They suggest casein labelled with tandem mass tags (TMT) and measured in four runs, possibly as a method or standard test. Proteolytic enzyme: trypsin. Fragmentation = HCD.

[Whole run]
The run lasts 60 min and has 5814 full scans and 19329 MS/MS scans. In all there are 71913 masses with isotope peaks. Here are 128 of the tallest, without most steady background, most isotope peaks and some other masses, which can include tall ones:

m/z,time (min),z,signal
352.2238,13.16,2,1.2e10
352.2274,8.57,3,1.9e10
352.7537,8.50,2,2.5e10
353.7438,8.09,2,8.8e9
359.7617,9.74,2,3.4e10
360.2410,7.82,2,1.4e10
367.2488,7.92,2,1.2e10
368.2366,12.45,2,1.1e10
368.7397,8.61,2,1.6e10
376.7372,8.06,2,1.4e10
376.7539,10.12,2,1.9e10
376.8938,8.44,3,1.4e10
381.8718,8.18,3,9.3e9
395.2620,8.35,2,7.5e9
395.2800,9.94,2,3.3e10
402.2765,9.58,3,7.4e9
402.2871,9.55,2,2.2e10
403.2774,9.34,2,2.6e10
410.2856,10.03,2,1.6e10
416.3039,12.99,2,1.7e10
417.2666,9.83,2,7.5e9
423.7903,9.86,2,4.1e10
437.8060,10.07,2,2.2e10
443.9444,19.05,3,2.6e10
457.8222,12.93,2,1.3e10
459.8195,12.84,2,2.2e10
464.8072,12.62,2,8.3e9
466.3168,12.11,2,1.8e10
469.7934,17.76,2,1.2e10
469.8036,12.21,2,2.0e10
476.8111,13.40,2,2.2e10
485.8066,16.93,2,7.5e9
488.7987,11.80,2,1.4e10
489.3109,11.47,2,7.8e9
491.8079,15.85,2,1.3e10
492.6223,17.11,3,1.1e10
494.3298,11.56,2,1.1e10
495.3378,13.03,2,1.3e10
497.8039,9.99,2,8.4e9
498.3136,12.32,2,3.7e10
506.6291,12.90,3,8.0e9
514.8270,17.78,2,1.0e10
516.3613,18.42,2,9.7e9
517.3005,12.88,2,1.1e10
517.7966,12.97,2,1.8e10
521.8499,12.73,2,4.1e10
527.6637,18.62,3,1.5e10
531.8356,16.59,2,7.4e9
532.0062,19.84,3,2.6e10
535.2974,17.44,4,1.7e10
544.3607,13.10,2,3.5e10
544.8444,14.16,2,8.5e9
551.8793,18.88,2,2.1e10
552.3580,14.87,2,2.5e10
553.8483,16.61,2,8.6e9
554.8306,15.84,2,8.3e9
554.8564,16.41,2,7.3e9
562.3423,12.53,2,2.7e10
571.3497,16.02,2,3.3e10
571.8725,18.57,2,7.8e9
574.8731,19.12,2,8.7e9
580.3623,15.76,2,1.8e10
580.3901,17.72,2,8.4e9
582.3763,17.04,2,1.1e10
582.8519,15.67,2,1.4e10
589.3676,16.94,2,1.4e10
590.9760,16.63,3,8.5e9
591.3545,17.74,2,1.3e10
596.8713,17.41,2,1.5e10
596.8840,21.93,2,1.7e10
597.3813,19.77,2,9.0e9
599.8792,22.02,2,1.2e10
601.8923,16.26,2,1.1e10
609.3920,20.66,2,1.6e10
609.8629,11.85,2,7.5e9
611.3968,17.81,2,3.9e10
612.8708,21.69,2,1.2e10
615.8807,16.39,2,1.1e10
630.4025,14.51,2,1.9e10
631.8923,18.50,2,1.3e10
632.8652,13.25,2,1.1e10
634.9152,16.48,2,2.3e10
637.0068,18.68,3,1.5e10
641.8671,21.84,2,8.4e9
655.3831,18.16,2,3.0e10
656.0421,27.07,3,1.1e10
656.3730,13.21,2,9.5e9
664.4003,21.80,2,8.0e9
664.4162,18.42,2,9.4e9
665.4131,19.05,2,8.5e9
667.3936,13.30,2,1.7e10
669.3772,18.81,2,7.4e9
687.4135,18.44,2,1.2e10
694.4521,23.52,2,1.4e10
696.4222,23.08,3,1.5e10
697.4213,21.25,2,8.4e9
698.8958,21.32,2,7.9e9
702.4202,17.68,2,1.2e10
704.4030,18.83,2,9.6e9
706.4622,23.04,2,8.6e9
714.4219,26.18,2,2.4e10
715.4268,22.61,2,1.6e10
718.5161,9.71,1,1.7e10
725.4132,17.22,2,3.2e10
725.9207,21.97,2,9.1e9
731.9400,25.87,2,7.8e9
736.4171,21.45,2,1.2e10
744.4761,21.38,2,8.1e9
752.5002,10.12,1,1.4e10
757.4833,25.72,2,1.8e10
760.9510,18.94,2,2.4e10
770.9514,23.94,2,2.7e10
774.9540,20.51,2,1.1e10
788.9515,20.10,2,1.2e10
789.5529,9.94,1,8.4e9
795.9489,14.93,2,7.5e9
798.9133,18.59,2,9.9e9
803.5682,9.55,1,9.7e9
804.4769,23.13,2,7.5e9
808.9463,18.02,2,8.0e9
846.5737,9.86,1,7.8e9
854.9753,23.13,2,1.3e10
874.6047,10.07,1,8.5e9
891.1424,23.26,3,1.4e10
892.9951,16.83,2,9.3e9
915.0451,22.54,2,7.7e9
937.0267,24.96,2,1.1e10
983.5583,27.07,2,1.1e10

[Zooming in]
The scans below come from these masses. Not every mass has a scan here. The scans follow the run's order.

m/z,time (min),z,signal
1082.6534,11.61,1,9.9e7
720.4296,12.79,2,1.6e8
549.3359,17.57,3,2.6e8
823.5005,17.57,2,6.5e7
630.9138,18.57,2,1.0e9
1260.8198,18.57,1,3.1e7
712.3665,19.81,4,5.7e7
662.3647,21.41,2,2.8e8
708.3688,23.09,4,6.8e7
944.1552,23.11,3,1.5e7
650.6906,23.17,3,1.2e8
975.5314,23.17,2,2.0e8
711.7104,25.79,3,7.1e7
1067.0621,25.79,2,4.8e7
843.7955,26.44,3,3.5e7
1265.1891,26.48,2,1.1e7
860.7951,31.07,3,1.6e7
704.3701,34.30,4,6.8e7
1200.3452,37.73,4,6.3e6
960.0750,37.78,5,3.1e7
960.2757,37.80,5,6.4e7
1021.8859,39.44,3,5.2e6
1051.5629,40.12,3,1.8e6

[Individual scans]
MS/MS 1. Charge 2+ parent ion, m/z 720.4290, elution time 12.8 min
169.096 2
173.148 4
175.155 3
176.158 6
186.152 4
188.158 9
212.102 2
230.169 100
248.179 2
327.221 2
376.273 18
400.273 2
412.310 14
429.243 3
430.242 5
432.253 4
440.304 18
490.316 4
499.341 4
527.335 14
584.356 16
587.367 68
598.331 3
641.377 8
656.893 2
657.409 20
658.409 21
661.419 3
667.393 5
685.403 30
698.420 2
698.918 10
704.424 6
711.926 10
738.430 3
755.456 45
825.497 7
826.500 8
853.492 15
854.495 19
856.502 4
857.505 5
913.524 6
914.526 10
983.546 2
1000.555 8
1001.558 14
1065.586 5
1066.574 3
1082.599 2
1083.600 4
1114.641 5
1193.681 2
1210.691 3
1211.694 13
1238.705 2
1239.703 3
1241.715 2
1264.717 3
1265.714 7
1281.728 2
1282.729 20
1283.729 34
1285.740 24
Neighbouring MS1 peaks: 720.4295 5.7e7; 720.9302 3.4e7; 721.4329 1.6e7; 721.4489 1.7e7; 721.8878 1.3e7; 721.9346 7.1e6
Annotation: 230.17 -> cleaved tag; 587.37 -> y3; 755.46 -> y5; 685.40 -> b5; 658.41 -> y4; 657.41 -> a5; 440.30 -> b2; 376.27 -> y1; 584.36 -> b4; 853.49 -> b7; 412.31 -> a2; 527.34 -> b3; 641.38 -> y4-NH3; 1000.56 -> y8; 825.50 -> a7; 913.52 -> y7; 667.39 -> b5-H2O; 490.32 -> y2; 856.50 -> y6; 499.34 -> a3; 738.43 -> y5-NH3; 327.22 -> b1; 169.10 -> PA internal; 212.10 -> PN internal
Peptide matches:
* (+229.16)-PLSGTPAPNK(+229.16)	0.99

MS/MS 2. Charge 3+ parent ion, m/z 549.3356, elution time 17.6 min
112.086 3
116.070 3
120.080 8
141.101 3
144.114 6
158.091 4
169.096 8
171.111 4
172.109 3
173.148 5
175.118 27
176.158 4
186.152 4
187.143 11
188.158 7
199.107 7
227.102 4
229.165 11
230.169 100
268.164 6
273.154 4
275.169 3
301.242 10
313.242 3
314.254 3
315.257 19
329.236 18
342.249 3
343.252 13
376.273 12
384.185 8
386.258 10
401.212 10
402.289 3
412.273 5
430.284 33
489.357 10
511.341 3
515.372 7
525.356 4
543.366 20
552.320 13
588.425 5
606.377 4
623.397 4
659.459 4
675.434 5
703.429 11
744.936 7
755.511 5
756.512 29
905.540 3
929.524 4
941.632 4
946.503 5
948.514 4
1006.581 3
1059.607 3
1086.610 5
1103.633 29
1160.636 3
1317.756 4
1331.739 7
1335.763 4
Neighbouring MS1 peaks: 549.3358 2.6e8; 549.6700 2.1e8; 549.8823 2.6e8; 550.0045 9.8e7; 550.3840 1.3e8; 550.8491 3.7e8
Annotation: 230.17 -> cleaved tag; 430.28 -> b2; 1103.63 -> y7; 175.12 -> y1; 543.37 -> b3; 329.24 -> b1; 552.32 -> y7 2+; 703.43 -> PTFK(+229.16) internal; 301.24 -> a1; 401.21 -> y3; 120.08 -> imm. F; 384.19 -> y3-NH3; 515.37 -> a3; 1086.61 -> y7-NH3; 412.27 -> b2-H2O; 525.36 -> b3-H2O; 623.40 -> b7 2+; 606.38 -> TFK(+229.16) internal; 158.09 -> y1-NH3; 929.52 -> PTFK(+229.16)PE internal; 1317.76 -> y9; 905.54 -> y5; 1006.58 -> y6; 112.09 -> imm. R-NH3; 402.29 -> a2
Peptide matches:
* (+229.16)-VTIPTFK(+229.16)PER	0.99

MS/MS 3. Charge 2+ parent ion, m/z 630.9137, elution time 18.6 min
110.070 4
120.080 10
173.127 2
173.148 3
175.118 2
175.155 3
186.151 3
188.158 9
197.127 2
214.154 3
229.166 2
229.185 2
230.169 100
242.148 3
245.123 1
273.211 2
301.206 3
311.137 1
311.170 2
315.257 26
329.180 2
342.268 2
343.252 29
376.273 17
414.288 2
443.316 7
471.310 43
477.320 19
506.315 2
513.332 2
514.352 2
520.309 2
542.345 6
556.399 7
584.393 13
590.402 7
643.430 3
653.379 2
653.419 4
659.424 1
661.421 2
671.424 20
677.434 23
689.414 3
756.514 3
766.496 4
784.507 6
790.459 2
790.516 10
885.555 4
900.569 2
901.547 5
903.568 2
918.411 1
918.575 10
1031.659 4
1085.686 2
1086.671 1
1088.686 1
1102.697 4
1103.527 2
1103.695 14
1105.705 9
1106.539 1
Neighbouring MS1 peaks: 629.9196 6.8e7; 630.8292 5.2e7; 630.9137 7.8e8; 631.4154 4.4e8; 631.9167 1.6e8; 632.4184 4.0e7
Annotation: 230.17 -> cleaved tag; 471.31 -> b2; 343.25 -> b1; 315.26 -> a1; 677.43 -> y4; 671.42 -> b4; 477.32 -> y2; 376.27 -> y1; 584.39 -> b3; 918.58 -> y6; 790.52 -> y5; 590.40 -> y3; 556.40 -> a3; 443.32 -> a2; 784.51 -> b5; 901.55 -> y6-NH3; 653.42 -> b4-H2O; 885.56 -> b6; 766.50 -> b5-H2O; 242.15 -> QI internal; 214.15 -> QI-CO internal; 756.51 -> a5; 643.43 -> a4; 311.17 -> QIS-H2O internal; 900.57 -> y6-H2O; 329.18 -> QIS internal; 659.42 -> y4-H2O
Peptide matches:
* (+229.16)-IQISITK(+229.16)	0.98

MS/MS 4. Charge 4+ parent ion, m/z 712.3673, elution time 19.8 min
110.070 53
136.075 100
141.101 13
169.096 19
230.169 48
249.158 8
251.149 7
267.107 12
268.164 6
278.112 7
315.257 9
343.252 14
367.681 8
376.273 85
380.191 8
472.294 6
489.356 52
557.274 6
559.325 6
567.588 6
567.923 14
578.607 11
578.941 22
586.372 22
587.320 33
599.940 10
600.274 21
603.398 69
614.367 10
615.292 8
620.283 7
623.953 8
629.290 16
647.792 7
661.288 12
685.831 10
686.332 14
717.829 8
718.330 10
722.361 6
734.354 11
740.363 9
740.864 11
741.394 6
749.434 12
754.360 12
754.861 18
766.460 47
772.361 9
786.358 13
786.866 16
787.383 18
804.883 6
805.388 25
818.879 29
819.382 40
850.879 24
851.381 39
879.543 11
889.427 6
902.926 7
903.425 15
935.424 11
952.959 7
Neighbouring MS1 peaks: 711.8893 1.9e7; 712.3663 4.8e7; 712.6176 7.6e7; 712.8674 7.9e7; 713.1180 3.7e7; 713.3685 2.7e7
Annotation: 136.08 -> imm. Y; 376.27 -> y1; 603.40 -> y3; 110.07 -> imm. H; 489.36 -> y2; 230.17 -> cleaved tag; 766.46 -> y4; 851.38 -> b12 2+ 13C; 587.32 -> b3; 805.39 -> b5; 850.88 -> b12 2+; 586.37 -> y3-NH3; 600.27 -> b13 3+ 13C; 169.10 -> PA internal; 787.38 -> b5-H2O; 786.87 -> b11 2+ 13C; 343.25 -> b1; 141.10 -> PA-CO internal; 786.36 -> b11 2+; 749.43 -> y4-NH3; 661.29 -> b9 2+; 267.11 -> HE internal; 879.54 -> y5; 734.35 -> b4; 718.33 -> b10 2+ 13C; 599.94 -> b13 3+; 315.26 -> a1; 717.83 -> b10 2+; 380.19 -> LHE internal; 278.11 -> YN internal; 251.15 -> HL internal; 472.29 -> b2; 567.59 -> b12 3+; 559.33 -> a3; 268.16 -> PAV internal; 741.39 -> b5-CH4SO
Peptide matches:
* (+229.16)-IEDM(+15.99)AM(+15.99)MTHLHEPAVLYNLK(+229.16)	0.50
* (+229.16)-IEDM(+15.99)AMM(+15.99)THLHEPAVLYNLK(+229.16)	0.50
The doubt is over which residue is modified.

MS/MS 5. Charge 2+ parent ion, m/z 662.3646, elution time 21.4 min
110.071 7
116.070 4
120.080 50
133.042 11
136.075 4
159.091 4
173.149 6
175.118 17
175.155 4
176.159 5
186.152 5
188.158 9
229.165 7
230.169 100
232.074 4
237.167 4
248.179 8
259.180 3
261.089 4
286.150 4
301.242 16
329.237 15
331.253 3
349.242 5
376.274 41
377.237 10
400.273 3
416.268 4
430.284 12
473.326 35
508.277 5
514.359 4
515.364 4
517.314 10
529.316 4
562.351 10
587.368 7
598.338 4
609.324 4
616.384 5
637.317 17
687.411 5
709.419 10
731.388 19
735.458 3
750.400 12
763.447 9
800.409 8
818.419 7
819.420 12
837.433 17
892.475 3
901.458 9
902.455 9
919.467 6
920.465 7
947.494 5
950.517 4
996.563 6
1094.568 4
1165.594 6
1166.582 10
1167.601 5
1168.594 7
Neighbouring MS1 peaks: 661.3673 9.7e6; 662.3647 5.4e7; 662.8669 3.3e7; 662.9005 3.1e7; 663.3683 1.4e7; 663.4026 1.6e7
Annotation: 230.17 -> cleaved tag; 120.08 -> imm. F; 637.32 -> b3; 837.43 -> b5; 175.12 -> y1; 819.42 -> b5-H2O; 750.40 -> b4; 377.24 -> b1; 508.28 -> b2; 687.41 -> y6; 349.24 -> a1; 947.49 -> y8; 286.15 -> y2-NH3; 950.52 -> b6; 609.32 -> a3
Peptide matches:
* (+229.16)-FMELSLAQR	0.99

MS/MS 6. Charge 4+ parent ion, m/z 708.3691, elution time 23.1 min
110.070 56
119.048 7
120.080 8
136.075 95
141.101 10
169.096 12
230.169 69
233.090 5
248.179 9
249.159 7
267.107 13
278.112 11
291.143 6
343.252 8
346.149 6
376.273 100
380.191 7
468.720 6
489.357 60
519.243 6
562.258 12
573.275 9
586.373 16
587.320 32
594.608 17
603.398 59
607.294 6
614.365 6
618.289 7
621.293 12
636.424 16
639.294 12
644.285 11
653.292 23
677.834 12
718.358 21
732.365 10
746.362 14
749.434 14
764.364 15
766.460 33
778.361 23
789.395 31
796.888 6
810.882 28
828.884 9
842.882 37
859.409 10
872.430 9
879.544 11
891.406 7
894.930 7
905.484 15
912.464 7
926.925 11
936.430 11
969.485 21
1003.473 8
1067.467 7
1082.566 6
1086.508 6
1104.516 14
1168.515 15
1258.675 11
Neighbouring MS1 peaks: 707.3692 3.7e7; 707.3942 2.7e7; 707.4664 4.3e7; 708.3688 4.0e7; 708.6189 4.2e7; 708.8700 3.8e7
Annotation: 376.27 -> y1; 136.08 -> imm. Y; 230.17 -> cleaved tag; 489.36 -> y2; 603.40 -> y3; 110.07 -> imm. H; 842.88 -> b12 2+; 766.46 -> y4; 587.32 -> b3; 789.40 -> b5; 778.36 -> b11 2+; 653.29 -> b9 2+; 718.36 -> b4; 594.61 -> b13 3+; 586.37 -> y3-NH3; 1168.52 -> b8; 749.43 -> y4-NH3; 1104.52 -> b8-CH4SO; 267.11 -> HE internal; 169.10 -> PA internal; 562.26 -> b12 3+; 879.54 -> y5; 278.11 -> YN internal; 926.93 -> b14 2+; 644.29 -> b9-H2O 2+; 936.43 -> b6; 141.10 -> PA-CO internal; 872.43 -> b6-CH4SO; 1003.47 -> b7-CH4SO; 343.25 -> b1; 380.19 -> LHE internal; 1067.47 -> b7; 618.29 -> b14 3+; 891.41 -> b13 2+; 519.24 -> b11 3+
Peptide matches:
* (+229.16)-IEDMAM(+15.99)MTHLHEPAVLYNLK(+229.16)	0.98

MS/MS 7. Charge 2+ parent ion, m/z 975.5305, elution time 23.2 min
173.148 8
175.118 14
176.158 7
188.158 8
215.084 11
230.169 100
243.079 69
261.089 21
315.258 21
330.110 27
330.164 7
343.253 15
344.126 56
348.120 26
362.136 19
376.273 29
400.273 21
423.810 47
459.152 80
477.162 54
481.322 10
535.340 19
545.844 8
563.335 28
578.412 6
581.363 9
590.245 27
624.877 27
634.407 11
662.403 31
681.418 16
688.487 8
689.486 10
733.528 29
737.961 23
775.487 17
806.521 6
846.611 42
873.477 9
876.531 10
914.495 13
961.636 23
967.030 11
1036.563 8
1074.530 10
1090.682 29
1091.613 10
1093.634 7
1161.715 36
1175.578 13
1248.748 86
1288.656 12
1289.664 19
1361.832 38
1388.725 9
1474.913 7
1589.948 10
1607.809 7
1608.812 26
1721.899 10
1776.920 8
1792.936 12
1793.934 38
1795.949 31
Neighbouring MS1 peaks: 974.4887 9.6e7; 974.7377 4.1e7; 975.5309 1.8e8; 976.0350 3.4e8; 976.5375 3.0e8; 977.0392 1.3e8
Annotation: 230.17 -> cleaved tag; 662.40 -> b4; 563.34 -> b3; 400.27 -> b2; 315.26 -> a1; 535.34 -> a3; 775.49 -> b5; 343.25 -> b1; 175.12 -> y1; 914.50 -> y9; 1175.58 -> y11; 1288.66 -> y12; 634.41 -> a4; 876.53 -> b6; 1074.53 -> y10; 1036.56 -> b7; 1607.81 -> y15
Peptide matches:
* (+229.16)-LGYVLTC(+57.02)PSNLGTGLR	0.99

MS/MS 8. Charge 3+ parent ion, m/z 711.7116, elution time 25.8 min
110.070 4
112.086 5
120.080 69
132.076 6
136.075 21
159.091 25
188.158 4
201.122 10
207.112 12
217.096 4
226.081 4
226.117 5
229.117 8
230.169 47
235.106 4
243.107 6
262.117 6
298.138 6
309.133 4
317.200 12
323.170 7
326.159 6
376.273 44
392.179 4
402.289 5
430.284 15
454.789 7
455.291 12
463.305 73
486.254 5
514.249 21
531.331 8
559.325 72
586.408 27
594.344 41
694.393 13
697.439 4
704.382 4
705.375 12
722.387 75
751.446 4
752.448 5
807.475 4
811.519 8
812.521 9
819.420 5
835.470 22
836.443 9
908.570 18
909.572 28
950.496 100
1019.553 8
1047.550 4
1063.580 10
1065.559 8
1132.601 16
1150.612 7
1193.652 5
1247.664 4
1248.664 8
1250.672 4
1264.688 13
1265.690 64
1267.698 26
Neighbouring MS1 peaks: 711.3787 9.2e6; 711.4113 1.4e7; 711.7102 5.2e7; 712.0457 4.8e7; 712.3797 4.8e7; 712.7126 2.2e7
Annotation: 950.50 -> b6; 722.39 -> b4; 463.31 -> y2; 559.33 -> b3; 120.08 -> imm. F; 230.17 -> cleaved tag; 376.27 -> y1; 594.34 -> y3; 835.47 -> b5; 136.08 -> imm. Y; 1132.60 -> b8-H2O; 430.28 -> b2; 694.39 -> a4; 207.11 -> SF-CO internal; 705.38 -> y4-NH3; 317.20 -> b1; 1063.58 -> b7; 201.12 -> LS internal; 836.44 -> y5; 531.33 -> a3; 229.12 -> LD internal; 1150.61 -> b8; 262.12 -> FN internal; 243.11 -> NQ internal; 819.42 -> y5-NH3; 402.29 -> a2; 392.18 -> YLD internal; 704.38 -> b4-H2O; 807.48 -> a5; 235.11 -> SF internal; 217.10 -> SF-H2O internal
Peptide matches:
* (+229.16)-SLEYLDLSFNQMSK(+229.16)	0.99

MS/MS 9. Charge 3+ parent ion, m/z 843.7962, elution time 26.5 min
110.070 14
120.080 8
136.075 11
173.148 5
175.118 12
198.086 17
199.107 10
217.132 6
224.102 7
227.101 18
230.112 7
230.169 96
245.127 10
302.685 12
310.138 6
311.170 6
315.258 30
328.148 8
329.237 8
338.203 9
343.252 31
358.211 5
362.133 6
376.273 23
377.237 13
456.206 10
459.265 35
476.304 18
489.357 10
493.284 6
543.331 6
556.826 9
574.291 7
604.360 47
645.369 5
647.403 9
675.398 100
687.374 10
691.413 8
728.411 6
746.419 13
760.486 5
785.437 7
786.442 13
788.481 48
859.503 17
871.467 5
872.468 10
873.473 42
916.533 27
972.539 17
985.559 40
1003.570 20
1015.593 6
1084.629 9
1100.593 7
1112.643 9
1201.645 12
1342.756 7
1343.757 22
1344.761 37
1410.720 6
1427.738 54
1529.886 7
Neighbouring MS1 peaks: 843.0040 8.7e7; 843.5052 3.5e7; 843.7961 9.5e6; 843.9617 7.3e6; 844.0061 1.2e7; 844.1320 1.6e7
Annotation: 675.40 -> b4; 230.17 -> cleaved tag; 1427.74 -> y13; 788.48 -> b5; 604.36 -> b3; 873.47 -> y8; 985.56 -> b7-H2O; 459.27 -> y4; 916.53 -> b6; 1003.57 -> b7; 476.30 -> b2; 227.10 -> PE internal; 972.54 -> y9; 377.24 -> b1; 786.44 -> y7; 1201.65 -> y11; 175.12 -> y1; 199.11 -> PE-CO internal; 687.37 -> y6; 456.21 -> PETQ internal; 1084.63 -> b8-H2O; 647.40 -> a4; 120.08 -> imm. F; 328.15 -> PET internal; 1100.59 -> y10; 574.29 -> y5; 230.11 -> TQ internal; 310.14 -> PET-H2O internal; 1410.72 -> y13-NH3; 760.49 -> a5
Peptide matches:
* (+229.16)-FVQALQSVPETQVSVLDNGLR	0.99

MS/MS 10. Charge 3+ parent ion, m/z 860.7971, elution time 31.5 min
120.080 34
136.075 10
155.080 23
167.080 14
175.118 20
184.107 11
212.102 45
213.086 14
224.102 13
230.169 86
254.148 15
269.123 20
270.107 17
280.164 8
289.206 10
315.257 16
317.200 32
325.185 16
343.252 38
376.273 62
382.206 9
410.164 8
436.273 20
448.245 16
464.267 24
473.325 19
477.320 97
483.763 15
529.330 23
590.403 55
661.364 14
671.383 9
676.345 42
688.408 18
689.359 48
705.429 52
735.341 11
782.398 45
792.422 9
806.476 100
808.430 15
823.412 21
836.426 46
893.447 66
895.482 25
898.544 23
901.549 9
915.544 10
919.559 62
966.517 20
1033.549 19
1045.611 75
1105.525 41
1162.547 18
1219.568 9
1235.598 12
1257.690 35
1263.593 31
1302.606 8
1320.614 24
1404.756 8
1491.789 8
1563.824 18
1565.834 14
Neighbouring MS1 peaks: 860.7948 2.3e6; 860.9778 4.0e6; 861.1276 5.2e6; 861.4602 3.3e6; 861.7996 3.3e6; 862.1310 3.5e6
Annotation: nothing assigned
Peptide matches: none found

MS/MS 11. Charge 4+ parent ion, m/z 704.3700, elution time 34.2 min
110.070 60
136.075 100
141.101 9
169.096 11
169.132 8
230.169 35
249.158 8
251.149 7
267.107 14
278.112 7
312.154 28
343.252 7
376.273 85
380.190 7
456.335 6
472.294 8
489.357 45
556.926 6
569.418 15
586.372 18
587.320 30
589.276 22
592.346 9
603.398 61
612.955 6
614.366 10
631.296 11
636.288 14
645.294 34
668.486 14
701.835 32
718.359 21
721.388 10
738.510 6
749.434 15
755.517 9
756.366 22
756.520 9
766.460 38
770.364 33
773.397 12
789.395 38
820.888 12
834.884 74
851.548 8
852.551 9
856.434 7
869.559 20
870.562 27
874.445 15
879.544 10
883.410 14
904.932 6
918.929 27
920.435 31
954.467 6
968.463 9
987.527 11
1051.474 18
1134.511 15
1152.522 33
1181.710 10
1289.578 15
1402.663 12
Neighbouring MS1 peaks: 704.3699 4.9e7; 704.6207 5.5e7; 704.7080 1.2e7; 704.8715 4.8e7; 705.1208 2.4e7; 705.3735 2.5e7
Relative to scan 6, the neutral mass is about 16.00 Da lighter. Recurring here: that scan's b3, b4, b5, y1, y2, y3, y4 and y5. Moved by the same mass, divided by the ion's charge: scan 6's b6 to 920.44, b7 to 1051.47, b8 to 1152.52, b9 2+ to 645.29, b11 2+ to 770.36.
Annotation: 136.08 -> imm. Y; 376.27 -> y1; 834.88 -> b12 2+; 603.40 -> y3; 110.07 -> imm. H; 489.36 -> y2; 766.46 -> y4; 789.40 -> b5; 230.17 -> cleaved tag; 645.29 -> b9 2+; 770.36 -> b11 2+; 1152.52 -> b8; 701.84 -> b10 2+; 920.44 -> b6; 587.32 -> b3; 918.93 -> b14 2+; 589.28 -> b13 3+; 718.36 -> b4; 586.37 -> y3-NH3; 1051.47 -> b7; 1134.51 -> b8-H2O; 1289.58 -> b9; 749.43 -> y4-NH3; 883.41 -> b13 2+; 267.11 -> HE internal; 636.29 -> b9-H2O 2+; 1402.66 -> b10; 169.10 -> PA internal; 879.54 -> y5; 968.46 -> b15 2+; 141.10 -> PA-CO internal; 472.29 -> b2; 278.11 -> YN internal; 343.25 -> b1; 380.19 -> LHE internal; 251.15 -> HL internal; 556.93 -> b12 3+; 612.96 -> b14 3+
Peptide matches:
* (+229.16)-IEDMAMMTHLHEPAVLYNLK(+229.16)	0.99
Looks chimeric with: (+229.16)-ELWDTLYQLETDK(+229.16) [z=3] - 592.35 -> y3; 721.39 -> y4; 773.40 -> b4; 874.45 -> b5; 987.53 -> b6

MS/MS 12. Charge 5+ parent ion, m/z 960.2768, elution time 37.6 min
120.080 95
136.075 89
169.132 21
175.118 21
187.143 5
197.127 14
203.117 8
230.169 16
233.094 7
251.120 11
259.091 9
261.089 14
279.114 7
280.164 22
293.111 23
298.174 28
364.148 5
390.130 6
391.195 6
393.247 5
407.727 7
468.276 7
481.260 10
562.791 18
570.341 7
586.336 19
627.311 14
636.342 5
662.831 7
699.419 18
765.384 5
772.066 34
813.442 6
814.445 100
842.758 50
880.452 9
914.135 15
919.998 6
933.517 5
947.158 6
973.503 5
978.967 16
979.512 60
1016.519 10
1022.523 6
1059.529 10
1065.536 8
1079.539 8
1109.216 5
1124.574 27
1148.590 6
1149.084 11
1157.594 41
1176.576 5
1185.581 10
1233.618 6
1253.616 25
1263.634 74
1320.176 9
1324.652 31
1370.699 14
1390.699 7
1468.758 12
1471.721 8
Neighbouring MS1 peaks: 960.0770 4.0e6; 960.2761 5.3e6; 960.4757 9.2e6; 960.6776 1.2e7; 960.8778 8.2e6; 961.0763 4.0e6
Annotation: 814.45 -> b5; 120.08 -> imm. F; 136.08 -> imm. Y; 1263.63 -> y19 2+; 979.51 -> y23 3+; 842.76 -> y19 3+; 1157.59 -> y17 2+; 772.07 -> y17 3+; 1324.65 -> b9; 298.17 -> PVT internal; 1124.57 -> b7; 1253.62 -> b8; 293.11 -> YE internal; 280.16 -> PVT-H2O internal; 169.13 -> PV-CO internal; 175.12 -> y1; 586.34 -> b3; 699.42 -> b4; 230.17 -> cleaved tag; 978.97 -> y16 2+; 914.14 -> y21 3+; 197.13 -> PV internal; 1370.70 -> y21 2+; 261.09 -> ME internal; 1468.76 -> y23 2+; 1149.08 -> y17-NH3 2+; 251.12 -> FM-CO internal; 1059.53 -> y8; 259.09 -> EE internal; 880.45 -> y20 3+; 1320.18 -> y20 2+; 1065.54 -> y25 3+; 1471.72 -> b10; 570.34 -> PDK(+229.16) internal; 468.28 -> y3; 279.11 -> FM internal; 233.09 -> ME-CO internal; 390.13 -> MEE internal; 947.16 -> y22 3+; 1022.52 -> y24 3+; 1148.59 -> y17-H2O 2+; 636.34 -> y10 2+; 1109.22 -> y26 3+; 765.38 -> y12 2+; 364.15 -> YEA internal
Peptide matches:
* (+229.16)-LNEIDFYEAFMEEPVTIPDK(+229.16)PNSEEEIVSFVEEHRR at M+1	0.99

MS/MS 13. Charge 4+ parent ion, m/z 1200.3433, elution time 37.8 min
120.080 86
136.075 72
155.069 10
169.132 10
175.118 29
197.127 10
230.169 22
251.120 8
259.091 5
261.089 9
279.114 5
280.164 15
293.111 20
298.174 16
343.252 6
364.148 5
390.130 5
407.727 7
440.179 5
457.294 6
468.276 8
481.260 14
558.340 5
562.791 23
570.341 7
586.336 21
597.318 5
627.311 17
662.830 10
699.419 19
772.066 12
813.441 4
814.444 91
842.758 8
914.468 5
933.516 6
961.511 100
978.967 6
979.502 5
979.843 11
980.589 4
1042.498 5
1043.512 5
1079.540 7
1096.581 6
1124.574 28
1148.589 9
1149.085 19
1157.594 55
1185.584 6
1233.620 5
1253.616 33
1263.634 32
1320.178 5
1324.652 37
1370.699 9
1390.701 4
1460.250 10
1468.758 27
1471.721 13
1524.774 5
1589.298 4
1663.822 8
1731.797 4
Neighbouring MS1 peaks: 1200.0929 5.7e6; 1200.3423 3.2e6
Annotation: 961.51 -> b6; 814.44 -> b5; 120.08 -> imm. F; 136.08 -> imm. Y; 1157.59 -> y17 2+; 1324.65 -> b9; 1253.62 -> b8; 1263.63 -> y19 2+; 175.12 -> y1; 1124.57 -> b7; 1468.76 -> y23 2+; 230.17 -> cleaved tag; 586.34 -> b3; 293.11 -> YE internal; 699.42 -> b4; 1149.09 -> y17-NH3 2+; 298.17 -> PVT internal; 280.16 -> PVT-H2O internal; 1471.72 -> b10; 772.07 -> y17 3+; 979.84 -> y23 3+ 13C; 169.13 -> PV-CO internal; 1460.25 -> b21-H2O 2+; 197.13 -> PV internal; 261.09 -> ME internal; 1148.59 -> y17-H2O 2+; 1370.70 -> y21 2+; 251.12 -> FM-CO internal; 468.28 -> y3; 842.76 -> y19 3+; 570.34 -> PDK(+229.16) internal; 343.25 -> b1; 457.29 -> b2; 1096.58 -> a7; 978.97 -> y16 2+; 933.52 -> a6; 259.09 -> EE internal; 1524.77 -> y24-NH3 2+; 979.50 -> y23 3+; 279.11 -> FM internal; 440.18 -> FYE internal; 390.13 -> MEE internal; 597.32 -> y4; 558.34 -> a3; 1042.50 -> y8-NH3; 364.15 -> YEA internal; 1320.18 -> y20 2+; 1589.30 -> y25-NH3 2+; 1731.80 -> b12
Peptide matches:
* (+229.16)-LNEIDFYEAFMEEPVTIPDK(+229.16)PNSEEEIVSFVEEHRR at M+2	0.99

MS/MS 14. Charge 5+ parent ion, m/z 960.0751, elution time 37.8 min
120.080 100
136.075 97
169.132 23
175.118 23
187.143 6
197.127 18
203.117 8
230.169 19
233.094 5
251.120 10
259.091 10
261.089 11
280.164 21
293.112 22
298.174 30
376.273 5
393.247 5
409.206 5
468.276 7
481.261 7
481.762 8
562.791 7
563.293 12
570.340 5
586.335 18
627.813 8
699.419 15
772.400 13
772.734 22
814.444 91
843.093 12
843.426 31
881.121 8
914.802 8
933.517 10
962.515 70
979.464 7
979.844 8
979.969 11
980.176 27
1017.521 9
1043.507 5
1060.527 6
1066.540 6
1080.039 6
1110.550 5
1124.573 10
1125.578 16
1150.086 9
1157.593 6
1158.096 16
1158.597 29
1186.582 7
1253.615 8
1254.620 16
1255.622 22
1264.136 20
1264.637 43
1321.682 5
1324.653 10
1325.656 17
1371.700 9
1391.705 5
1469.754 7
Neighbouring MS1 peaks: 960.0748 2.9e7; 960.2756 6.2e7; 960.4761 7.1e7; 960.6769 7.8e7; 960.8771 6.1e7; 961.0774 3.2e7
Annotation: 120.08 -> imm. F; 136.08 -> imm. Y; 814.44 -> b5; 298.17 -> PVT internal; 1158.60 -> y9; 175.12 -> y1; 280.16 -> PVT-H2O internal; 230.17 -> cleaved tag; 586.34 -> b3; 1158.10 -> y17 2+ 13C; 1254.62 -> y19-H2O 2+; 699.42 -> b4; 1124.57 -> b7; 1324.65 -> b9; 1253.62 -> b8; 468.28 -> y3; 1157.59 -> y17 2+; 570.34 -> PDK(+229.16) internal
Peptide matches:
* (+229.16)-LNEIDFYEAFMEEPVTIPDK(+229.16)PNSEEEIVSFVEEHRR	0.90

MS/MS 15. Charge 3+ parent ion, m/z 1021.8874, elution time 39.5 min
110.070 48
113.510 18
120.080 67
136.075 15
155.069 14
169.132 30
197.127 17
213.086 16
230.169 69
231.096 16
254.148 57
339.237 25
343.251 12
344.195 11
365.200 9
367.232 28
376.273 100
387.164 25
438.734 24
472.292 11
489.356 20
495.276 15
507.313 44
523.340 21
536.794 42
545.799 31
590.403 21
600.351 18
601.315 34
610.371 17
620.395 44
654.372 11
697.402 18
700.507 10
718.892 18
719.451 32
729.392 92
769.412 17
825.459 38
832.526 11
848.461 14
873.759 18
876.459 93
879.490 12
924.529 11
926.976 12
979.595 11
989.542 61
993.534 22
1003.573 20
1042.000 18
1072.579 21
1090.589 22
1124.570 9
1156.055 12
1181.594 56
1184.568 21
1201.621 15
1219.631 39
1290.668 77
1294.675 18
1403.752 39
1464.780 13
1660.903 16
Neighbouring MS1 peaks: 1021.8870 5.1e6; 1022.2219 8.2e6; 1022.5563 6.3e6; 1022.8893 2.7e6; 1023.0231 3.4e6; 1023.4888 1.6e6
Annotation: 376.27 -> y1; 876.46 -> b5; 729.39 -> b4; 1290.67 -> b9; 230.17 -> cleaved tag; 120.08 -> imm. F; 989.54 -> b6; 254.15 -> PVG internal; 1181.59 -> y8; 620.40 -> y3; 507.31 -> y2; 1403.75 -> b10; 1219.63 -> b8; 169.13 -> PV-CO internal; 367.23 -> LPVG internal; 993.53 -> y6; 1090.59 -> b7; 1072.58 -> b7-H2O; 600.35 -> b3; 1294.68 -> y9; 197.13 -> PV internal; 213.09 -> TE-H2O internal; 1660.90 -> y13; 231.10 -> TE internal; 1201.62 -> b8-H2O; 848.46 -> a5; 1464.78 -> y11; 879.49 -> y5; 343.25 -> b1; 344.20 -> VLM internal; 472.29 -> b2; 1124.57 -> y7
Peptide matches:
* (+229.16)-IEQEFLTEALPVGLIGMNC(+57.02)VLMK(+229.16)	0.99

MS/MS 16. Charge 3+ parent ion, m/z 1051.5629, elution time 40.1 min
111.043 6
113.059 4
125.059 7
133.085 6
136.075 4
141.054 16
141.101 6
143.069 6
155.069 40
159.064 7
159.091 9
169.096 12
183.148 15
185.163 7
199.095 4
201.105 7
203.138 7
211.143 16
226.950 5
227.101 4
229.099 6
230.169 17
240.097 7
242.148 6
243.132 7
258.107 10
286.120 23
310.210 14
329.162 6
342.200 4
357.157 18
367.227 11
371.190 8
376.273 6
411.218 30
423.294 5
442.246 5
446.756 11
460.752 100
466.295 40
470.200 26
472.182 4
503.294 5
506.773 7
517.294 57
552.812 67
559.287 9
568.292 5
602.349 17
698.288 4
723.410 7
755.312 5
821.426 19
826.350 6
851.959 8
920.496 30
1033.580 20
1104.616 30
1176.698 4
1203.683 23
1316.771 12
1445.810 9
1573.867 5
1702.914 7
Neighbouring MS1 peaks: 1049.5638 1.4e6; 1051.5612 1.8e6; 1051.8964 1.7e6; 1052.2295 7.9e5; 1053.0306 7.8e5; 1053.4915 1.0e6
Annotation: 460.75 -> b6 2+; 552.81 -> b8 2+; 517.29 -> b7 2+; 466.30 -> b2; 1104.62 -> b8; 411.22 -> b5 2+; 920.50 -> b6; 470.20 -> PAWD internal; 1203.68 -> b9; 286.12 -> PMG internal; 1033.58 -> b7; 821.43 -> b5; 357.16 -> PMGA internal; 602.35 -> b9 2+; 230.17 -> cleaved tag; 211.14 -> PI internal; 183.15 -> PI-CO internal; 310.21 -> PIV internal; 1316.77 -> b10; 169.10 -> PA internal; 367.23 -> b1; 258.11 -> EQ internal; 559.29 -> y6; 1445.81 -> b11; 159.09 -> imm. W; 371.19 -> LEQ internal; 851.96 -> b13 2+; 203.14 -> y2; 243.13 -> LE internal; 723.41 -> b11 2+; 1702.91 -> b13; 201.11 -> PM-CO internal; 240.10 -> EQ-H2O internal; 141.10 -> PA-CO internal; 229.10 -> PM internal; 242.15 -> GAL internal; 423.29 -> PIVL internal; 568.29 -> PEEVL internal; 1573.87 -> b12; 227.10 -> PE internal; 342.20 -> EVL internal; 698.29 -> PAWDPM internal
Peptide matches:
* (+229.16)-HVPEEVLAVLEQEPIVLPAWDPMGALA	0.99

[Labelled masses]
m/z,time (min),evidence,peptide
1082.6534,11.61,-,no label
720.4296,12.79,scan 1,(+229.16)-PLSGTPAPNK(+229.16)
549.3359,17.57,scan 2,(+229.16)-VTIPTFK(+229.16)PER
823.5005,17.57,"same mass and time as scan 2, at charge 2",(+229.16)-VTIPTFK(+229.16)PER
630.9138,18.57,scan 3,(+229.16)-IQISITK(+229.16)
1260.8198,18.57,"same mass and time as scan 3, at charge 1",(+229.16)-IQISITK(+229.16)
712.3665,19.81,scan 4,(+229.16)-IEDM(+15.99)AM(+15.99)MTHLHEPAVLYNLK(+229.16) (site uncertain)
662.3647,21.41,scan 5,(+229.16)-FMELSLAQR
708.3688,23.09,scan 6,(+229.16)-IEDMAM(+15.99)MTHLHEPAVLYNLK(+229.16)
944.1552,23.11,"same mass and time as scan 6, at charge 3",(+229.16)-IEDMAM(+15.99)MTHLHEPAVLYNLK(+229.16)
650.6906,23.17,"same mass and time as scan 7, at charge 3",(+229.16)-LGYVLTC(+57.02)PSNLGTGLR
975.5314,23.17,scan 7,(+229.16)-LGYVLTC(+57.02)PSNLGTGLR
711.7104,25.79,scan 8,(+229.16)-SLEYLDLSFNQMSK(+229.16)
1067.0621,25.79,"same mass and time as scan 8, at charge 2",(+229.16)-SLEYLDLSFNQMSK(+229.16)
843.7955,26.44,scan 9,(+229.16)-FVQALQSVPETQVSVLDNGLR
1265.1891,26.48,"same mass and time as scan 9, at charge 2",(+229.16)-FVQALQSVPETQVSVLDNGLR
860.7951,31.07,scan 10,no label
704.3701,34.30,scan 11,(+229.16)-IEDMAMMTHLHEPAVLYNLK(+229.16)
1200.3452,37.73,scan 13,(+229.16)-LNEIDFYEAFMEEPVTIPDK(+229.16)PNSEEEIVSFVEEHRR at M+2
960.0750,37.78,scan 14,(+229.16)-LNEIDFYEAFMEEPVTIPDK(+229.16)PNSEEEIVSFVEEHRR
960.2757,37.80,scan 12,(+229.16)-LNEIDFYEAFMEEPVTIPDK(+229.16)PNSEEEIVSFVEEHRR at M+1
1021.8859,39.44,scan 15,(+229.16)-IEQEFLTEALPVGLIGMNC(+57.02)VLMK(+229.16)
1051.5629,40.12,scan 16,(+229.16)-HVPEEVLAVLEQEPIVLPAWDPMGALA